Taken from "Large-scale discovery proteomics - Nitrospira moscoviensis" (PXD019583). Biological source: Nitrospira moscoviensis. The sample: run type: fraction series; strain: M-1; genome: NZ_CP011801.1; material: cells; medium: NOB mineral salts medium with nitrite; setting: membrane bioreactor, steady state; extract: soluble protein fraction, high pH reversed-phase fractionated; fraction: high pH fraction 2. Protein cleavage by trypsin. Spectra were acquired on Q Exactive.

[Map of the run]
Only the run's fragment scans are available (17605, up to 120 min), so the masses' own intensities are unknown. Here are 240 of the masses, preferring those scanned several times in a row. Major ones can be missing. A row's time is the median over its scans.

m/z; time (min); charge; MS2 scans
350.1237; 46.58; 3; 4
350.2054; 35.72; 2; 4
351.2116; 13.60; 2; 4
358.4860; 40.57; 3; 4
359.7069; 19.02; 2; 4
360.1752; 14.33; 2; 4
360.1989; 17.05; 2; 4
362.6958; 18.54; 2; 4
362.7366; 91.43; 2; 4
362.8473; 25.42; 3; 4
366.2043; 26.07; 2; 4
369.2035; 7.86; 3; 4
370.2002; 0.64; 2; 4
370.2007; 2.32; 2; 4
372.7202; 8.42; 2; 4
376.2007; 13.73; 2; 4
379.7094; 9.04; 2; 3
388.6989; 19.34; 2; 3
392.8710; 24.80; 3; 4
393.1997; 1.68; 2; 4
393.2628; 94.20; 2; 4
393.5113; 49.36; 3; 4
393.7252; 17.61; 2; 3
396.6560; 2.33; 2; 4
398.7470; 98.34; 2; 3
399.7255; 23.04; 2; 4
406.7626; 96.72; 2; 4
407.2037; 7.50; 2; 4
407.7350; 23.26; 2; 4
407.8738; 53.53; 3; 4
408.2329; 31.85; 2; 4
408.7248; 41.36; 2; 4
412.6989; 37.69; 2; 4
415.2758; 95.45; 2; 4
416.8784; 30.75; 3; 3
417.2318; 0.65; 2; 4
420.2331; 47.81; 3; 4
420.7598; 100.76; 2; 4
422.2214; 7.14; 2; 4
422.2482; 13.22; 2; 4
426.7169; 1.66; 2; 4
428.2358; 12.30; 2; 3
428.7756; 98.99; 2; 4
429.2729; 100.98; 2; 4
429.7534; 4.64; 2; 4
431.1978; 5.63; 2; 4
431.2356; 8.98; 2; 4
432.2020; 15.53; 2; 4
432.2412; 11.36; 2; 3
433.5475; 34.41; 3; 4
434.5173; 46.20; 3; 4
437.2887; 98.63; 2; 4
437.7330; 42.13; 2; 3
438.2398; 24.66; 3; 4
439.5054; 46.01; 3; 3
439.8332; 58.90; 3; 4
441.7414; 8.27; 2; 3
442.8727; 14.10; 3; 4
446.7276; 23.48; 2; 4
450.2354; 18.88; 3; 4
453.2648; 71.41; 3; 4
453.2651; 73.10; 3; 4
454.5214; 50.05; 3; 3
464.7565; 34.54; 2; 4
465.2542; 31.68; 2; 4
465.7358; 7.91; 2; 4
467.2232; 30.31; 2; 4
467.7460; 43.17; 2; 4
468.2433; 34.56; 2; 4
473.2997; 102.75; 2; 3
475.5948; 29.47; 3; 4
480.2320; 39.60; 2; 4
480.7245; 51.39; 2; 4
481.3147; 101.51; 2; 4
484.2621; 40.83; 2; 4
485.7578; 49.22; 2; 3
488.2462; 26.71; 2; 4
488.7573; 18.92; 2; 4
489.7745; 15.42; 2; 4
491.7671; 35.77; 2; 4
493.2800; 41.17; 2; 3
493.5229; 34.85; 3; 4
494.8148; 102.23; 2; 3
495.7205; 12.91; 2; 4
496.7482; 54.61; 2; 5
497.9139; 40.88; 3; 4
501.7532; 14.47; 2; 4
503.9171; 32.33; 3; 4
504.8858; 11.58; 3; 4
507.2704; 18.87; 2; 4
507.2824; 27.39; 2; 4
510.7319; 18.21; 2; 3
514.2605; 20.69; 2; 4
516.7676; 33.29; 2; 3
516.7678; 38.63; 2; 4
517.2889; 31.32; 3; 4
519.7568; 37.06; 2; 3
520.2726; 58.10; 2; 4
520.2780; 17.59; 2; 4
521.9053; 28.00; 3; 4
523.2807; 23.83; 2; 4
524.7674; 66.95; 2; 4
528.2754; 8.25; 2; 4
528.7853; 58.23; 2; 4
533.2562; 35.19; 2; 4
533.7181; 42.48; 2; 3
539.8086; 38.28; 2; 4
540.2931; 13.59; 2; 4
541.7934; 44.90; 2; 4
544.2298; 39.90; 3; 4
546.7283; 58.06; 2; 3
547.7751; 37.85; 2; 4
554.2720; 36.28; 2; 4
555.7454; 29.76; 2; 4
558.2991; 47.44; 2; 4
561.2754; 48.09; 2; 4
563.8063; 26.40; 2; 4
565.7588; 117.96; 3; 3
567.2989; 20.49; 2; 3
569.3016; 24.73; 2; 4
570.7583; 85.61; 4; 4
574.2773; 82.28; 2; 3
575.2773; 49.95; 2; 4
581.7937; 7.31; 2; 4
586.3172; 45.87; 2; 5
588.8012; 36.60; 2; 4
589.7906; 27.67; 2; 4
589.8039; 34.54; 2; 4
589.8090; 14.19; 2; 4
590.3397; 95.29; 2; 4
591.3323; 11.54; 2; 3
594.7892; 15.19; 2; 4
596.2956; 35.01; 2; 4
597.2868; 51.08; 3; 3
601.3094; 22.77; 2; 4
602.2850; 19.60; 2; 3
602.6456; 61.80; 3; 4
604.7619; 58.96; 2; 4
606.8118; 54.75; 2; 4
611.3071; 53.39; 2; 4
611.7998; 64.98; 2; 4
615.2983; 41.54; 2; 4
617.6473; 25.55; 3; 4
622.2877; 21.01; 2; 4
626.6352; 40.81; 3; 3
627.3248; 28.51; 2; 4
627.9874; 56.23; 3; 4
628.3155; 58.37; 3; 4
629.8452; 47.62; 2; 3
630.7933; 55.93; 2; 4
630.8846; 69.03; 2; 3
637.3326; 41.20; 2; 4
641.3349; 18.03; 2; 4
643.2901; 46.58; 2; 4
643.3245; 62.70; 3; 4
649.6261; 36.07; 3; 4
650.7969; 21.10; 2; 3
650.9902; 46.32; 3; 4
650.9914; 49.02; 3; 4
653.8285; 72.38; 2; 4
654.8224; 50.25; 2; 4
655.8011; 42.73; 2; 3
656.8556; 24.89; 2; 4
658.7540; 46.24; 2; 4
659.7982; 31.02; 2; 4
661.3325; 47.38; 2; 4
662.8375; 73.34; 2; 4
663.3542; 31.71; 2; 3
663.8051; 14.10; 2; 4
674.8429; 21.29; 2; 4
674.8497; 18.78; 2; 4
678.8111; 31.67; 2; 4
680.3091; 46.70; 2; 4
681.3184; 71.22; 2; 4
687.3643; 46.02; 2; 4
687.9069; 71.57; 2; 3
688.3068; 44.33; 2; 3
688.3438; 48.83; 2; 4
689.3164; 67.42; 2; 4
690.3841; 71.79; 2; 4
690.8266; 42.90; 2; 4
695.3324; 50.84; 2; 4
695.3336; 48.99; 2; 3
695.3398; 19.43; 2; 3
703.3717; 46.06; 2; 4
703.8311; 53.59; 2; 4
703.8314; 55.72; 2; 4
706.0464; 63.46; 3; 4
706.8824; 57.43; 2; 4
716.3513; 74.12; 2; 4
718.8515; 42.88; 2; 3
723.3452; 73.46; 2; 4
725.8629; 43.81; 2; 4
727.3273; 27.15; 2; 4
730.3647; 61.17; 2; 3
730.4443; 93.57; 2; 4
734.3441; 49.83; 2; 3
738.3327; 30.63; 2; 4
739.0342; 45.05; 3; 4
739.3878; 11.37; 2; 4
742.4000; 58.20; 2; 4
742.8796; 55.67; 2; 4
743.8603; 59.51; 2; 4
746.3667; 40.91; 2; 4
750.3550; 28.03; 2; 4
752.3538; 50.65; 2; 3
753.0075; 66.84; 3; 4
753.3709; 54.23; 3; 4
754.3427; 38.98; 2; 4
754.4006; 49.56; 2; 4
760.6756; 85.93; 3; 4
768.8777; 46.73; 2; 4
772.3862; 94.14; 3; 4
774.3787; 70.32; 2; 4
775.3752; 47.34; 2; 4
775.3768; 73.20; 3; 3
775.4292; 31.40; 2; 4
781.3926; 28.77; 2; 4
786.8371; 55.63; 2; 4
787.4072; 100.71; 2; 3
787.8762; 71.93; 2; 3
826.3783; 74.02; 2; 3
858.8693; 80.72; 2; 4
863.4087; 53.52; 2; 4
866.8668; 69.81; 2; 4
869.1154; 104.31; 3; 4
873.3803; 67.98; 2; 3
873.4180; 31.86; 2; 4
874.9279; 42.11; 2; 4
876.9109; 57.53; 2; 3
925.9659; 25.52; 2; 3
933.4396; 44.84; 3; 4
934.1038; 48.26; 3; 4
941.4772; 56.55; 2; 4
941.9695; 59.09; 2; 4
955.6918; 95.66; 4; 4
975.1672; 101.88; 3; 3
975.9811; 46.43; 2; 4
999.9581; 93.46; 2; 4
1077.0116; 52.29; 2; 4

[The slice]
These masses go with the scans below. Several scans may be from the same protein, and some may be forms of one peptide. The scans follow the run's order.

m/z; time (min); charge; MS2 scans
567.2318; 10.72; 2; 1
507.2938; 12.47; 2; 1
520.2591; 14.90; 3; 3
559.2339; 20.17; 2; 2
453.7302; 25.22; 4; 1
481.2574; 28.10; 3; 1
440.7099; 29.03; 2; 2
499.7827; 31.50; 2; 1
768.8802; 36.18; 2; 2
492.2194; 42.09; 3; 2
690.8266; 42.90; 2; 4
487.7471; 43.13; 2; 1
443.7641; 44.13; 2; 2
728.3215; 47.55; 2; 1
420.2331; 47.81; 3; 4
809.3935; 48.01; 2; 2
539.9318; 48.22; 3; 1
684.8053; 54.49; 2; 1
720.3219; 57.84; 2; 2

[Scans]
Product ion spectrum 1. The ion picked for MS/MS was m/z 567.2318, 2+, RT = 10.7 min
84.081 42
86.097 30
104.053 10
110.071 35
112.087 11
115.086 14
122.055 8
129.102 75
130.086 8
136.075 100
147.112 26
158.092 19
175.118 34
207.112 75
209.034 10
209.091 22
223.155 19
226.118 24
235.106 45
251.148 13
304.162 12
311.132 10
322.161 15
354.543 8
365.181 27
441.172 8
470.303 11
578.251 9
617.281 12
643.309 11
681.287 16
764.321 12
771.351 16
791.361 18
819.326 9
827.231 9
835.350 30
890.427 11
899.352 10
Peak assignments: {"175.118": "y(1) +R", "304.162": "y(2) +E", "681.287": "y(5) +TM[+15.9949]E", "899.352": "y(7) +AM[+15.9949]", "235.106": "b(2) +YA", "158.092": "y(1)-NH3", "764.321": "y(6)-CH4SO", "441.172": "y(7)-H2O 2+", "207.112": "a(2)", "104.053": "immonium M", "112.087": "immonium R-NH3", "136.075": "immonium Y"}
Call: YAAM[+15.9949]TM[+15.9949]EER
Certainty: high
Lower-ranked matches: -

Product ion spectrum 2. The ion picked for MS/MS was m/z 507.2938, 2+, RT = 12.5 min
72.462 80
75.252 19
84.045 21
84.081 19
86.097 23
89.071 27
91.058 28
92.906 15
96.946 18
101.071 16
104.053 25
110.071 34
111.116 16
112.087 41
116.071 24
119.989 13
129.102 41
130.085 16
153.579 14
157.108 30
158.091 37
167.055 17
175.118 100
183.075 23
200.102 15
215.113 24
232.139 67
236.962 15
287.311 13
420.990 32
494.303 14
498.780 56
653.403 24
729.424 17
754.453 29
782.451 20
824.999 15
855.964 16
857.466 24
Peak assignments: {"175.118": "y(1) +R", "232.139": "y(2) +G", "729.424": "y(7)", "653.403": "b(6)", "782.451": "b(7) +E", "157.108": "y(1)-H2O", "158.091": "y(1)-NH3", "215.113": "y(2)-NH3", "494.303": "b(4)-NH3", "754.453": "a(7)", "498.780": "precursor-NH3 2+", "84.045": "immonium E-H2O", "86.097": "immonium L/I", "101.071": "immonium Q", "112.087": "immonium R-NH3"}
Call: RQILAAEGR
Certainty: high
Lower-ranked matches: -

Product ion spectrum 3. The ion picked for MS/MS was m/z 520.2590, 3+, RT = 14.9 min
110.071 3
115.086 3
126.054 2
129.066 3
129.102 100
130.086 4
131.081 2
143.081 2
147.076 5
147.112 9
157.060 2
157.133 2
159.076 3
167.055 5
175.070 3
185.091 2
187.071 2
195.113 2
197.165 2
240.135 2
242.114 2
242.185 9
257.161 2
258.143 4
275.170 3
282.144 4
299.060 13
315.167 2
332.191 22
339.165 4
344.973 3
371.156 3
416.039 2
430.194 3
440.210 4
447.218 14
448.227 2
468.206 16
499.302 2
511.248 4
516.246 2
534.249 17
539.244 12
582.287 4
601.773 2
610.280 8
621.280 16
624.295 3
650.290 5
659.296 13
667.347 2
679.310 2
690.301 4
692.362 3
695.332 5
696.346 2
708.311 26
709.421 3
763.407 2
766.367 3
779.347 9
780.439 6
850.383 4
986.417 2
Peak assignments: nothing assigned
Call: unassigned

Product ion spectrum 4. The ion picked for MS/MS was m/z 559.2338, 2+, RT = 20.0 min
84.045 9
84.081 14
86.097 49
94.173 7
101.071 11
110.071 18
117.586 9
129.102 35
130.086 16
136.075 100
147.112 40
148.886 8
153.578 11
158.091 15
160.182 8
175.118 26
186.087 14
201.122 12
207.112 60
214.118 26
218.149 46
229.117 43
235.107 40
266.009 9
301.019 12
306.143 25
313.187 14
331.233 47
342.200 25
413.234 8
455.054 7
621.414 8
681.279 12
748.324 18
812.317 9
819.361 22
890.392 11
Compared with scan 1, this peptide measures about 16.00 Da lighter. Shared peaks include scan 1's b(2), y(1) and y(5).
Peak assignments: {"175.118": "y(1) +R", "681.279": "y(5)", "812.317": "y(6) +M", "235.107": "b(2) +YA", "306.143": "b(3) +A", "158.091": "y(1)-NH3", "748.324": "y(6)-CH4SO", "819.361": "y(7)-CH4SO", "890.392": "y(8)-CH4SO", "207.112": "a(2)", "84.045": "immonium E-H2O", "136.075": "immonium Y"}
Call: YAAMTM[+15.9949]EER
Certainty: fairly high
Lower-ranked matches: -

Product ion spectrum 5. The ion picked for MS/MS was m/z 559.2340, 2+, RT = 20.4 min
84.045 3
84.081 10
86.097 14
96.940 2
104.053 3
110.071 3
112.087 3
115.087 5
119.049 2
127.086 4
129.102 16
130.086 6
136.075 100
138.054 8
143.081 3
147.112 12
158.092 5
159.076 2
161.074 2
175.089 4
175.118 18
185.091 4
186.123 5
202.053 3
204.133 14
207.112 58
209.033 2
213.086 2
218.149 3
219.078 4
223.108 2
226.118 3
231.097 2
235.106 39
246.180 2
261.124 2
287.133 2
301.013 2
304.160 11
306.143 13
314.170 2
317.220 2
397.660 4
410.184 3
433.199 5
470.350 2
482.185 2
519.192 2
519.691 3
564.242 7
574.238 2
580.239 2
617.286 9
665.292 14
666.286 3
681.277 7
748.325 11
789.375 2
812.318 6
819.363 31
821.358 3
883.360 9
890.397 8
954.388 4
The same precursor as scan 4 and at about the same time. A modification may sit on another residue here, which would move the fragments between the two sites. The peaks in common include scan 4's b(2), b(3), y(1) and y(6).
Peak assignments: {"175.118": "y(1) +R", "304.160": "y(2) +E", "433.199": "y(3) +E", "564.242": "y(4) +M", "665.292": "y(5) +T", "812.318": "y(6) +M[+15.9949]", "883.360": "y(7) +A", "954.388": "y(8) +A", "235.106": "b(2) +YA", "306.143": "b(3) +A", "158.092": "y(1)-NH3", "287.133": "y(2)-NH3", "748.325": "y(6)-CH4SO", "397.660": "y(6)-H2O 2+", "819.363": "y(7)-CH4SO", "890.397": "y(8)-CH4SO", "207.112": "a(2)", "115.087": "int. AA-CO", "143.081": "int. AA", "219.078": "int. AM[+15.9949]", "84.045": "immonium E-H2O", "104.053": "immonium M", "112.087": "immonium R-NH3", "136.075": "immonium Y"}
Call: YAAM[+15.9949]TMEER
Certainty: fairly high
Lower-ranked matches: -

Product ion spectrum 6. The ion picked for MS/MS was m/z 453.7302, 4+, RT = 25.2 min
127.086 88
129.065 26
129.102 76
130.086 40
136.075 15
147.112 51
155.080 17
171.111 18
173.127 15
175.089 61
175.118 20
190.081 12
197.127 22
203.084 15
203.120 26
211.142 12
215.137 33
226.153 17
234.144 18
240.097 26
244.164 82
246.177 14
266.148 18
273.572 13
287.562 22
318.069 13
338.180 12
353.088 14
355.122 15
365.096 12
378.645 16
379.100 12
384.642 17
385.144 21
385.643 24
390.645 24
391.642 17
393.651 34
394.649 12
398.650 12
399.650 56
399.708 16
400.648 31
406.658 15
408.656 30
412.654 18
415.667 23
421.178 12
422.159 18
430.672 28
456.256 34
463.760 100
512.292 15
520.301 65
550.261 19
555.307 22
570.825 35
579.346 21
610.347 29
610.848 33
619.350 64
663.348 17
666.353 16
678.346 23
Peak assignments: {"147.112": "y(1) +K", "244.164": "y(2) +P", "463.760": "y(8) 2+", "520.301": "y(9) 2+ +I", "570.825": "y(10) 2+ +T", "619.350": "y(11) 2+ +P", "203.084": "b(2) +AM", "129.102": "y(1)-H2O", "130.086": "y(1)-NH3", "226.153": "y(2)-H2O", "610.347": "y(11)-H2O 2+", "175.089": "a(2)", "456.256": "int. IGER", "610.848": "y(11)-H2O 2+ iso1"}
Call: AMEQDPTIGERPSRPK
Certainty: fairly high
Lower-ranked matches: -

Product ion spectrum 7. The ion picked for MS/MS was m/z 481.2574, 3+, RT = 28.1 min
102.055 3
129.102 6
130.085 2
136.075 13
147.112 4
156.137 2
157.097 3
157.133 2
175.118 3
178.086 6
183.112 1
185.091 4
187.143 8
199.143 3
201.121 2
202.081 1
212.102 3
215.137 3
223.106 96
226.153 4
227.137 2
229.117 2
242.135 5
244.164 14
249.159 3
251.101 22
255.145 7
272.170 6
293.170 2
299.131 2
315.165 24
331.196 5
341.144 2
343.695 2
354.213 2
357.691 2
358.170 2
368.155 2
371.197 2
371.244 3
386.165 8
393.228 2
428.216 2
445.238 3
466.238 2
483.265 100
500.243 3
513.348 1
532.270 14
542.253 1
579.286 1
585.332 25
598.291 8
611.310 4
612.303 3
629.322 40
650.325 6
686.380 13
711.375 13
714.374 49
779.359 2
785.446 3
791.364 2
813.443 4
Peak assignments: {"147.112": "y(1) +K", "244.164": "y(2) +P", "331.196": "y(3) +S", "445.238": "y(4) +N", "532.270": "y(5) +S", "629.322": "y(6) +P", "315.165": "y(6) 2+", "215.137": "b(2) +TI", "585.332": "b(5) +RVD", "293.170": "b(5) 2+", "714.374": "b(6) +E", "357.691": "b(6) 2+", "813.443": "b(7) +V", "129.102": "y(1)-H2O", "130.085": "y(1)-NH3", "226.153": "y(2)-H2O", "227.137": "y(2)-NH3", "157.097": "y(3)-H2O 2+", "428.216": "y(4)-NH3", "611.310": "y(6)-H2O", "354.213": "b(3)-NH3", "187.143": "a(2)", "686.380": "a(6)", "785.446": "a(7)", "299.131": "int. PSN", "386.165": "int. PSNS", "500.243": "int. RVDE", "102.055": "immonium E"}
Call: TIRVDEVPSNSPK
Certainty: high
Lower-ranked matches: -

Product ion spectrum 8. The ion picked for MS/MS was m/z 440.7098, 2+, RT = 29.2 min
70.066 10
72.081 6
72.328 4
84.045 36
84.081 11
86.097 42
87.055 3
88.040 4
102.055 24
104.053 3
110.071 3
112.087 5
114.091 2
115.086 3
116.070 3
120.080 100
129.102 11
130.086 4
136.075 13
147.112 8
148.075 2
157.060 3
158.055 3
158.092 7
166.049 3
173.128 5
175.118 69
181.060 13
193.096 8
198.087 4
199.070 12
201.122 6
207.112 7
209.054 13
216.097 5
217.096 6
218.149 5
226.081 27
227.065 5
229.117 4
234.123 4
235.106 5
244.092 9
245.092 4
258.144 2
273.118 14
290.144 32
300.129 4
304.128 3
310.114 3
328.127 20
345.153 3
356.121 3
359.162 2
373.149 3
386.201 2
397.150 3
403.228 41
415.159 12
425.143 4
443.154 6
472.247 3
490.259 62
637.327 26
Peak assignments: {"175.118": "y(1) +R", "290.144": "y(2) +D", "403.228": "y(3) +I", "490.259": "y(4) +S", "637.327": "y(5) +F", "244.092": "b(2) +EN", "158.092": "y(1)-NH3", "273.118": "y(2)-NH3", "386.201": "y(3)-NH3", "472.247": "y(4)-H2O", "226.081": "b(2)-H2O", "227.065": "b(2)-NH3", "373.149": "b(3)-H2O", "102.055": "a(1)", "216.097": "a(2)", "173.128": "int. SI-CO", "201.122": "int. SI", "207.112": "int. FS-CO", "217.096": "int. FS-H2O", "229.117": "int. ID", "235.106": "int. FS", "84.045": "immonium E-H2O", "86.097": "immonium L/I", "87.055": "immonium N", "88.040": "immonium D", "112.087": "immonium R-NH3", "120.080": "immonium F"}
Call: ENFSIDR
Certainty: high
Lower-ranked matches: -

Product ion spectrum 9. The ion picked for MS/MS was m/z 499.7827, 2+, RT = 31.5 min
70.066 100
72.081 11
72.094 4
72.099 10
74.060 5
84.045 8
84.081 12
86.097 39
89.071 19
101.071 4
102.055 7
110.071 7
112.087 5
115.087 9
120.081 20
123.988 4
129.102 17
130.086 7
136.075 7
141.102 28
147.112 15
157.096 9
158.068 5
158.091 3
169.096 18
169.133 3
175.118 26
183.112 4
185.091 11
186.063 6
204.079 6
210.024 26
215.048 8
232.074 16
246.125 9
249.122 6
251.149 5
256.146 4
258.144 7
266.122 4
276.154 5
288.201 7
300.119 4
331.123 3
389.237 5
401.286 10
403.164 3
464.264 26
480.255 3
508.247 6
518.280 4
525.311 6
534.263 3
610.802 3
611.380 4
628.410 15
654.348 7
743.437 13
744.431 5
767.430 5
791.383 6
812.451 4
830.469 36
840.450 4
Peak assignments: {"175.118": "y(1) +R", "288.201": "y(2) +I", "401.286": "y(3) +L", "628.410": "y(5) +QV", "743.437": "y(6) +D", "830.469": "y(7) +S", "464.264": "y(8) 2+ +P", "169.096": "b(2) +AP", "158.091": "y(1)-NH3", "611.380": "y(5)-NH3", "812.451": "y(7)-H2O", "141.102": "a(2)", "157.096": "int. PS-CO", "185.091": "int. PS", "300.119": "int. PSD", "331.123": "int. SDQ", "70.066": "immonium P", "72.081": "immonium V", "84.045": "immonium Q-NH3", "86.097": "immonium L/I", "101.071": "immonium Q", "112.087": "immonium R-NH3"}
Call: APSDQVLIR
Certainty: high
Lower-ranked matches: -

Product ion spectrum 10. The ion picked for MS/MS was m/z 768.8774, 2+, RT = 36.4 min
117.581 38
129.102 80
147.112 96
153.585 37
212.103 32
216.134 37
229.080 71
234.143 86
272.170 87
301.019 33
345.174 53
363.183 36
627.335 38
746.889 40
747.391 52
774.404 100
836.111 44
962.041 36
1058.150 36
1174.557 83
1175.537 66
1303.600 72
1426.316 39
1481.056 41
Peak assignments: {"147.112": "y(1) +K", "234.143": "y(2) +S", "363.183": "y(3) +E", "627.335": "b(5)", "774.404": "b(6) +F", "1174.557": "b(10)", "1303.600": "b(11) +E", "129.102": "y(1)-H2O", "216.134": "y(2)-H2O", "345.174": "y(3)-H2O"}
Call: RVLEEFPTSDESK
Certainty: fairly high
Lower-ranked matches: -

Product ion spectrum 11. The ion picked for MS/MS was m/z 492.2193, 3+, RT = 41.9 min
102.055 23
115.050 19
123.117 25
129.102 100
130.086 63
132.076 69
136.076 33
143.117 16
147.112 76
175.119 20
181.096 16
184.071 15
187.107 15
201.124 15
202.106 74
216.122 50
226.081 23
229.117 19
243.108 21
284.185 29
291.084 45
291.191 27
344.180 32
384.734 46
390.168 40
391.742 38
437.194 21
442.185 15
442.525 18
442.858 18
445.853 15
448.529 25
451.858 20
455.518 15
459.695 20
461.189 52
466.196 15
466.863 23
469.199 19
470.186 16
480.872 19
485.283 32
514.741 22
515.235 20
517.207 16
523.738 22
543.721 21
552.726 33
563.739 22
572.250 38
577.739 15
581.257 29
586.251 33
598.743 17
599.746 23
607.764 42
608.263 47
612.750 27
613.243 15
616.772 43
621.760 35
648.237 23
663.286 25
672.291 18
Peak assignments: nothing assigned
Call: no reliable match

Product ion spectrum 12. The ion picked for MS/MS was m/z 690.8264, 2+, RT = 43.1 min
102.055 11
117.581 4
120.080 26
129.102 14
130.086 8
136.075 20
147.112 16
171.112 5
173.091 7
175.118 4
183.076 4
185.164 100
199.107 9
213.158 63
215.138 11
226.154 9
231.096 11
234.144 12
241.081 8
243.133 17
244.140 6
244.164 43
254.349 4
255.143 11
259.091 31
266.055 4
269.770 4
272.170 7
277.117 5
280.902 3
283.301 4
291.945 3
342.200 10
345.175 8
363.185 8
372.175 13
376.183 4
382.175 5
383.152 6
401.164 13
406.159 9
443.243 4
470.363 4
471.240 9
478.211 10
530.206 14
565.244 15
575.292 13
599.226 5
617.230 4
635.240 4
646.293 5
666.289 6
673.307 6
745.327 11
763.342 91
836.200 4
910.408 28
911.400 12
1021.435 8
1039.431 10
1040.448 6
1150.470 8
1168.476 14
Relative to scan 10, this peptide measures about 156.10 Da lighter. The peaks in common include scan 10's y(1), y(2) and y(3). Moved by the same mass: scan 10's b(5) to 471.240 (b(4) here).
Peak assignments: {"147.112": "y(1) +K", "234.144": "y(2) +S", "363.185": "y(3) +E", "478.211": "y(4) +D", "565.244": "y(5) +S", "666.289": "y(6) +T", "763.342": "y(7) +P", "382.175": "y(7) 2+", "910.408": "y(8) +F", "213.158": "b(2) +VL", "342.200": "b(3) +E", "471.240": "b(4) +E", "129.102": "y(1)-H2O", "130.086": "y(1)-NH3", "345.175": "y(3)-H2O", "745.327": "y(7)-H2O", "1021.435": "y(9)-H2O", "185.164": "a(2)", "171.112": "int. PT-CO", "199.107": "int. PT", "215.138": "int. LE-CO", "231.096": "int. EE-CO", "241.081": "int. EE-H2O", "243.133": "int. LE", "259.091": "int. EE", "277.117": "int. EF", "372.175": "int. LEE", "401.164": "int. PTSD", "406.159": "int. EEF", "530.206": "int. PTSDE", "102.055": "immonium E", "120.080": "immonium F"}
Call: VLEEFPTSDESK
Certainty: high
Lower-ranked matches: -

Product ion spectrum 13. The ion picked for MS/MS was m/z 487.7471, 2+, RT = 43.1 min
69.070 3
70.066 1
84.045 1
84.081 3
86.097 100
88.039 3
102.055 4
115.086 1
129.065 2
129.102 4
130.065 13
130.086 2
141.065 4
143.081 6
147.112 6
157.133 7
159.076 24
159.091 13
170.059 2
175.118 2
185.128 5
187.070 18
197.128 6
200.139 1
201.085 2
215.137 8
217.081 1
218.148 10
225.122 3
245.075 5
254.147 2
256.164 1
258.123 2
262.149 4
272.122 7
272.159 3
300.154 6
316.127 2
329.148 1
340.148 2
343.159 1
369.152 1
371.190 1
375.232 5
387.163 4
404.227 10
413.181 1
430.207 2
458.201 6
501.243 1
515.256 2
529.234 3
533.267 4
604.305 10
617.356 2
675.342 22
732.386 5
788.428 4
Peak assignments: {"147.112": "y(1) +K", "218.148": "y(2) +A", "404.227": "y(3) +W", "533.267": "y(4) +E", "604.305": "y(5) +A", "675.342": "y(6) +A", "788.428": "y(7) +I", "187.070": "b(2) +DA", "300.154": "b(3) +I", "371.190": "b(4) +A", "129.102": "y(1)-H2O", "130.086": "y(1)-NH3", "200.139": "y(2)-H2O", "515.256": "y(4)-H2O", "88.039": "a(1)", "159.076": "a(2)", "272.159": "a(3)", "115.086": "int. AA-CO", "143.081": "int. AA", "157.133": "int. AI-CO", "185.128": "int. AI", "201.085": "int. AE", "256.164": "int. AIA", "258.123": "int. WA", "272.122": "int. AAE", "316.127": "int. EW", "369.152": "int. AEW-H2O", "387.163": "int. AEW", "458.201": "int. AAEW", "84.045": "immonium E-H2O", "84.081": "immonium K-NH3", "86.097": "immonium L/I", "102.055": "immonium E", "159.091": "immonium W"}
Call: DAIAAEWAK
Certainty: high
Lower-ranked matches: -

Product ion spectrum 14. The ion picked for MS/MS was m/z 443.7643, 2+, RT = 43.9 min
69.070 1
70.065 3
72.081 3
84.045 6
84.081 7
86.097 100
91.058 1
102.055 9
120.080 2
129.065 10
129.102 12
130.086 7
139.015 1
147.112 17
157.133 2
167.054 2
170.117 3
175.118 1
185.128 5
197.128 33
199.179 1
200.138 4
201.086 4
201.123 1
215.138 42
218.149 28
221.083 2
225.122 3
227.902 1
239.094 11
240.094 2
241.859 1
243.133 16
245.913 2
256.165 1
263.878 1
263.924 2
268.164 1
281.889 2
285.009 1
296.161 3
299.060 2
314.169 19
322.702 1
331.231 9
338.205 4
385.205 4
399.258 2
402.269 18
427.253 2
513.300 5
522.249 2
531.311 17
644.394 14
Peak assignments: {"147.112": "y(1) +K", "218.149": "y(2) +A", "331.231": "y(3) +L", "402.269": "y(4) +A", "531.311": "y(5) +E", "644.394": "y(6) +L", "322.702": "y(6) 2+", "243.133": "b(2) +EI", "129.102": "y(1)-H2O", "130.086": "y(1)-NH3", "200.138": "y(2)-H2O", "201.123": "y(2)-NH3", "513.300": "y(5)-H2O", "225.122": "b(2)-H2O", "338.205": "b(3)-H2O", "102.055": "a(1)", "215.138": "a(2)", "157.133": "int. AL-CO", "185.128": "int. AL", "201.086": "int. EA", "256.165": "int. ALA", "296.161": "int. LEA-H2O", "314.169": "int. LEA", "385.205": "int. EALA", "427.253": "int. ILEA", "84.045": "immonium E-H2O", "84.081": "immonium K-NH3", "86.097": "immonium L/I"}
Call: EILEALAK
Certainty: high
Lower-ranked matches: -

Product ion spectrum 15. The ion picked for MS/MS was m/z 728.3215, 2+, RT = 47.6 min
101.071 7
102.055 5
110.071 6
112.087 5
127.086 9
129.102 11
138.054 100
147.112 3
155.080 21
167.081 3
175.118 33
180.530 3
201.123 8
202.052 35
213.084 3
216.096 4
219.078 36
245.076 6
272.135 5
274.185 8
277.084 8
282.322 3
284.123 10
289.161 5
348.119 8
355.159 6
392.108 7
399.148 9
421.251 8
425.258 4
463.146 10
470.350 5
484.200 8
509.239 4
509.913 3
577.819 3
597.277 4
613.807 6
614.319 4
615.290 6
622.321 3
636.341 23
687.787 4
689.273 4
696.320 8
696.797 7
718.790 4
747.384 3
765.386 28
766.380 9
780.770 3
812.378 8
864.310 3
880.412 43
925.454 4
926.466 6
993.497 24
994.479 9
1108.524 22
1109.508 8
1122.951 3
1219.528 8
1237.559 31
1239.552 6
Peak assignments: {"175.118": "y(1) +R", "274.185": "y(2) +V", "421.251": "y(3) +F", "636.341": "y(5) +SQ", "765.386": "y(6) +E", "880.412": "y(7) +D", "993.497": "y(8) +I", "1108.524": "y(9) +D", "1237.559": "y(10) +E", "219.078": "b(2) +AM[+15.9949]", "348.119": "b(3) +E", "463.146": "b(4) +D", "747.384": "y(6)-H2O", "155.080": "b(2)-CH4SO", "284.123": "b(3)-CH4SO", "399.148": "b(4)-CH4SO", "696.320": "precursor-CH4SO 2+", "392.108": "int. M[+15.9949]ED", "101.071": "immonium Q", "102.055": "immonium E", "112.087": "immonium R-NH3"}
Call: AM[+15.9949]EDIDESQFVR
Certainty: high
Lower-ranked matches: -

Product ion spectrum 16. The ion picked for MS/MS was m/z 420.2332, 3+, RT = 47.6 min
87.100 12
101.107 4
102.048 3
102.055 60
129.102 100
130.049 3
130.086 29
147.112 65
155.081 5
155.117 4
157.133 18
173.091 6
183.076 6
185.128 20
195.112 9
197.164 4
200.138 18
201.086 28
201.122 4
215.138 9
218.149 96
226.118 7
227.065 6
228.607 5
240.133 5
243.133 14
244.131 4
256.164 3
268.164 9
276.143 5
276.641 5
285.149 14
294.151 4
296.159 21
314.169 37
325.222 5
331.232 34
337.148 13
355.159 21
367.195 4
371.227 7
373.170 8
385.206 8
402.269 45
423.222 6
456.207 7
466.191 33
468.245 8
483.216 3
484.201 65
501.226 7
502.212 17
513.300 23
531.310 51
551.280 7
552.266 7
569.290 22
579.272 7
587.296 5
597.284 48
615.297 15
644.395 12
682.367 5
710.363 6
Compared with scan 14, this peptide measures about 372.16 Da heavier. Recurring here: scan 14's y(1), y(2), y(3), y(4), y(5) and y(6). Moved by the same mass: that scan's b(2) to 615.297 (b(5) here).
Peak assignments: {"147.112": "y(1) +K", "218.149": "y(2) +A", "331.232": "y(3) +L", "402.269": "y(4) +A", "531.310": "y(5) +E", "644.395": "y(6) +L", "373.170": "b(3) +EDK", "502.212": "b(4) +E", "615.297": "b(5) +I", "129.102": "y(1)-H2O", "130.086": "y(1)-NH3", "200.138": "y(2)-H2O", "201.122": "y(2)-NH3", "513.300": "y(5)-H2O", "227.065": "b(2)-H2O", "355.159": "b(3)-H2O", "484.201": "b(4)-H2O", "597.284": "b(5)-H2O", "710.363": "b(6)-H2O", "102.055": "a(1)", "587.296": "a(5)", "157.133": "int. AL-CO", "173.091": "int. EA-CO", "183.076": "int. EA-H2O", "185.128": "int. AL", "201.086": "int. EA", "215.138": "int. EI-CO", "243.133": "int. EI", "256.164": "int. ALA", "296.159": "int. LEA-H2O", "314.169": "int. LEA", "371.227": "int. KEI", "385.206": "int. EALA", "101.107": "immonium K"}
Call: EDKEILEALAK
Certainty: high
Lower-ranked matches: -

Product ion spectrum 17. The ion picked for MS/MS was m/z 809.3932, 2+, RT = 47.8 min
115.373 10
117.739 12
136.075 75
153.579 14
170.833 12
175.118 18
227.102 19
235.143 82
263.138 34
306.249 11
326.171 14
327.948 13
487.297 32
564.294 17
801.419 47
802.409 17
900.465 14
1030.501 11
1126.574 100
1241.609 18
Peak assignments: {"175.118": "y(1) +R", "487.297": "y(5)", "801.419": "y(8) +AQD", "1126.574": "y(11) +PEV", "1241.609": "y(12) +D", "263.138": "b(2) +YV", "235.143": "a(2)", "227.102": "int. PE", "326.171": "int. PEV", "136.075": "immonium Y"}
Call: YVNDPEVAQDVAAAR
Certainty: fairly high
Lower-ranked matches: -

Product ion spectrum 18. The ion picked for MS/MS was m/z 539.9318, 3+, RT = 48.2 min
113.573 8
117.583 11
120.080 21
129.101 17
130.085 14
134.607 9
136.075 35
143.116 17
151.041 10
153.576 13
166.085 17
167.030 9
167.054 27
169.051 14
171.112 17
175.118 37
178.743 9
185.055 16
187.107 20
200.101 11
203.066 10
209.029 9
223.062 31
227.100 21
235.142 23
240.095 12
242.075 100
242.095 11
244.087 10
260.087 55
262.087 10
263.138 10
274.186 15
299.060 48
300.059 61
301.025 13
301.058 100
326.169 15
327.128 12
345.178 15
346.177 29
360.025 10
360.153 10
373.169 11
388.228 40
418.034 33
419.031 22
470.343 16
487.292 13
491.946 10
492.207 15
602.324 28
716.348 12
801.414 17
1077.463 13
Same neutral mass as scan 17, at another charge and at about the same time. The peaks in common include scan 17's b(2), y(1), y(5) and y(8).
Peak assignments: {"175.118": "y(1) +R", "388.228": "y(4) +AAA", "487.292": "y(5) +V", "602.324": "y(6) +D", "801.414": "y(8) +AQ", "263.138": "b(2) +YV", "492.207": "b(4) +ND", "360.153": "b(3)-NH3", "235.142": "a(2)", "136.075": "immonium Y"}
Call: YVNDPEVAQDVAAAR
Certainty: high
Lower-ranked matches: -

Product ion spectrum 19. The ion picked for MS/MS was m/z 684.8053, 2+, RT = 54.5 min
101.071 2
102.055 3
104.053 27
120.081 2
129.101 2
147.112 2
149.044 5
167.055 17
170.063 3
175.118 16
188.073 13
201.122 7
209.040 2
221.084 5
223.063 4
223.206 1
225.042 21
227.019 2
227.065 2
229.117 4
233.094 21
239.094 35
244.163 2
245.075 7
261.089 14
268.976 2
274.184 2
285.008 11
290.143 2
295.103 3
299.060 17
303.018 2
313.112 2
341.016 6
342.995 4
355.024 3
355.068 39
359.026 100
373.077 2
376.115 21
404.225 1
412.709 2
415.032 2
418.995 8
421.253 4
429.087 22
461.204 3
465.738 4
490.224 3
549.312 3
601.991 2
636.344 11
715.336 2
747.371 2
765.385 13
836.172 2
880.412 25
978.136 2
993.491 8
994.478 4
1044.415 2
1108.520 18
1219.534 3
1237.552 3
Compared with scan 15, this peptide measures about 87.03 Da lighter. The peaks in common include that scan's y(2), y(3), y(5), y(6), y(7), y(8), y(9) and y(10). Shifted by that mass: scan 15's b(3) to 261.089 (b(2) here), b(4) to 376.115 (b(3) here).
Peak assignments: {"175.118": "y(1) +R", "274.184": "y(2) +V", "421.253": "y(3) +F", "549.312": "y(4) +Q", "636.344": "y(5) +S", "765.385": "y(6) +E", "880.412": "y(7) +D", "993.491": "y(8) +I", "1108.520": "y(9) +D", "1237.552": "y(10) +E", "261.089": "b(2) +ME", "376.115": "b(3) +D", "404.225": "y(3)-NH3", "747.371": "y(6)-H2O", "233.094": "a(2)", "101.071": "immonium Q", "102.055": "immonium E", "104.053": "immonium M", "120.081": "immonium F"}
Call: MEDIDESQFVR
Certainty: high
Lower-ranked matches: -

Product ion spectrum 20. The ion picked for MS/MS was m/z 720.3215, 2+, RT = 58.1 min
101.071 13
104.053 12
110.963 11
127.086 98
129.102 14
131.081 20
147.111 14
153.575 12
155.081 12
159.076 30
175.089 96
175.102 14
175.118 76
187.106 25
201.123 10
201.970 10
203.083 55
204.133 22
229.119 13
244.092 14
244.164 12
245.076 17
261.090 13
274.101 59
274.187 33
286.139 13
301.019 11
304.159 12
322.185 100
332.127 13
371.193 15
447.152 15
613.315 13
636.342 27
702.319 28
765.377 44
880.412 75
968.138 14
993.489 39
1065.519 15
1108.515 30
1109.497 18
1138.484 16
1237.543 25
Against scan 15, the neutral mass is about 16.00 Da lighter. The peaks in common include that scan's y(1), y(2), y(5), y(6), y(7), y(8), y(9) and y(10). Moved by the same mass: scan 15's b(2) to 203.083, b(3) to 332.127, b(4) to 447.152.
Peak assignments: {"175.118": "y(1) +R", "274.187": "y(2) +V", "636.342": "y(5) +SQF", "765.377": "y(6) +E", "880.412": "y(7) +D", "993.489": "y(8) +I", "1108.515": "y(9) +D", "1237.543": "y(10) +E", "203.083": "b(2) +AM", "332.127": "b(3) +E", "447.152": "b(4) +D", "175.089": "a(2)", "201.123": "int. DI-CO", "229.119": "int. DI", "245.076": "int. ED", "261.090": "int. ME", "101.071": "immonium Q", "104.053": "immonium M"}
Call: AMEDIDESQFVR
Certainty: high
Lower-ranked matches: -

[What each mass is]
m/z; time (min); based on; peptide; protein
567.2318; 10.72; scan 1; YAAM[+15.9949]TM[+15.9949]EER; Uncharacterized protein (A0A0K2G915)
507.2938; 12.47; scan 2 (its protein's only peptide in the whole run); RQILAAEGR; trpB (rests on one peptide)
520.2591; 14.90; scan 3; no label; -
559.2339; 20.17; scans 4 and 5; YAAM[+15.9949]TMEER; Uncharacterized protein (A0A0K2G915)
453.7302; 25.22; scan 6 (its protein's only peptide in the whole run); AMEQDPTIGERPSRPK; ribE (rests on one peptide)
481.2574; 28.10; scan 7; TIRVDEVPSNSPK; Uncharacterized protein (A0A0K2G915)
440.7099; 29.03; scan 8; ENFSIDR; Molybdopterin synthase catalytic subunit (A0A0K2GA93)
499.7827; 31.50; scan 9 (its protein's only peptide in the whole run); APSDQVLIR; hemY (rests on one peptide)
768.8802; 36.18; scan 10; RVLEEFPTSDESK; Putative Tol-Pal system protein YbgF (A0A0K2GGJ8)
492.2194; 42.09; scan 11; no label; -
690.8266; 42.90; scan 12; VLEEFPTSDESK; Putative Tol-Pal system protein YbgF (A0A0K2GGJ8)
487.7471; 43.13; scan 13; DAIAAEWAK; Uncharacterized protein (A0A0K2G915)
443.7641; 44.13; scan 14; EILEALAK; bcp2
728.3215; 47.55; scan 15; AM[+15.9949]EDIDESQFVR; Molybdopterin synthase catalytic subunit (A0A0K2GA93)
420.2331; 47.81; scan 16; EDKEILEALAK; bcp2
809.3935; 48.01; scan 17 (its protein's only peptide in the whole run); YVNDPEVAQDVAAAR; DUF547 domain-containing protein (A0A0K2G905) (rests on one peptide)
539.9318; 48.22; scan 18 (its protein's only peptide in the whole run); YVNDPEVAQDVAAAR; DUF547 domain-containing protein (A0A0K2G905) (rests on one peptide)
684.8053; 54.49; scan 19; MEDIDESQFVR; Molybdopterin synthase catalytic subunit (A0A0K2GA93)
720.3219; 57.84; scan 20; AMEDIDESQFVR; Molybdopterin synthase catalytic subunit (A0A0K2GA93)

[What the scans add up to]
- Scans 1, 4, 5, 7 and 13: 3 peptides of Uncharacterized protein (NITMOv2_0925, A0A0K2G915). These scans cover residues 47-77 of its 78 residues.
- Scans 8, 15, 19 and 20: 3 peptides of Molybdopterin synthase catalytic subunit (NITMOv2_1438, A0A0K2GA93). These scans cover residues 112-123 and 127-133 of its 258 residues.
- Scans 10 and 12: 2 peptides of Putative Tol-Pal system protein YbgF (NITMOv2_3693, A0A0K2GGJ8). These scans cover residues 237-249 of its 259 residues.
- Scans 14 and 16: 2 peptides of Peroxiredoxin (bcp2, A0A0K2GIB3). These scans cover residues 144-154 of its 156 residues.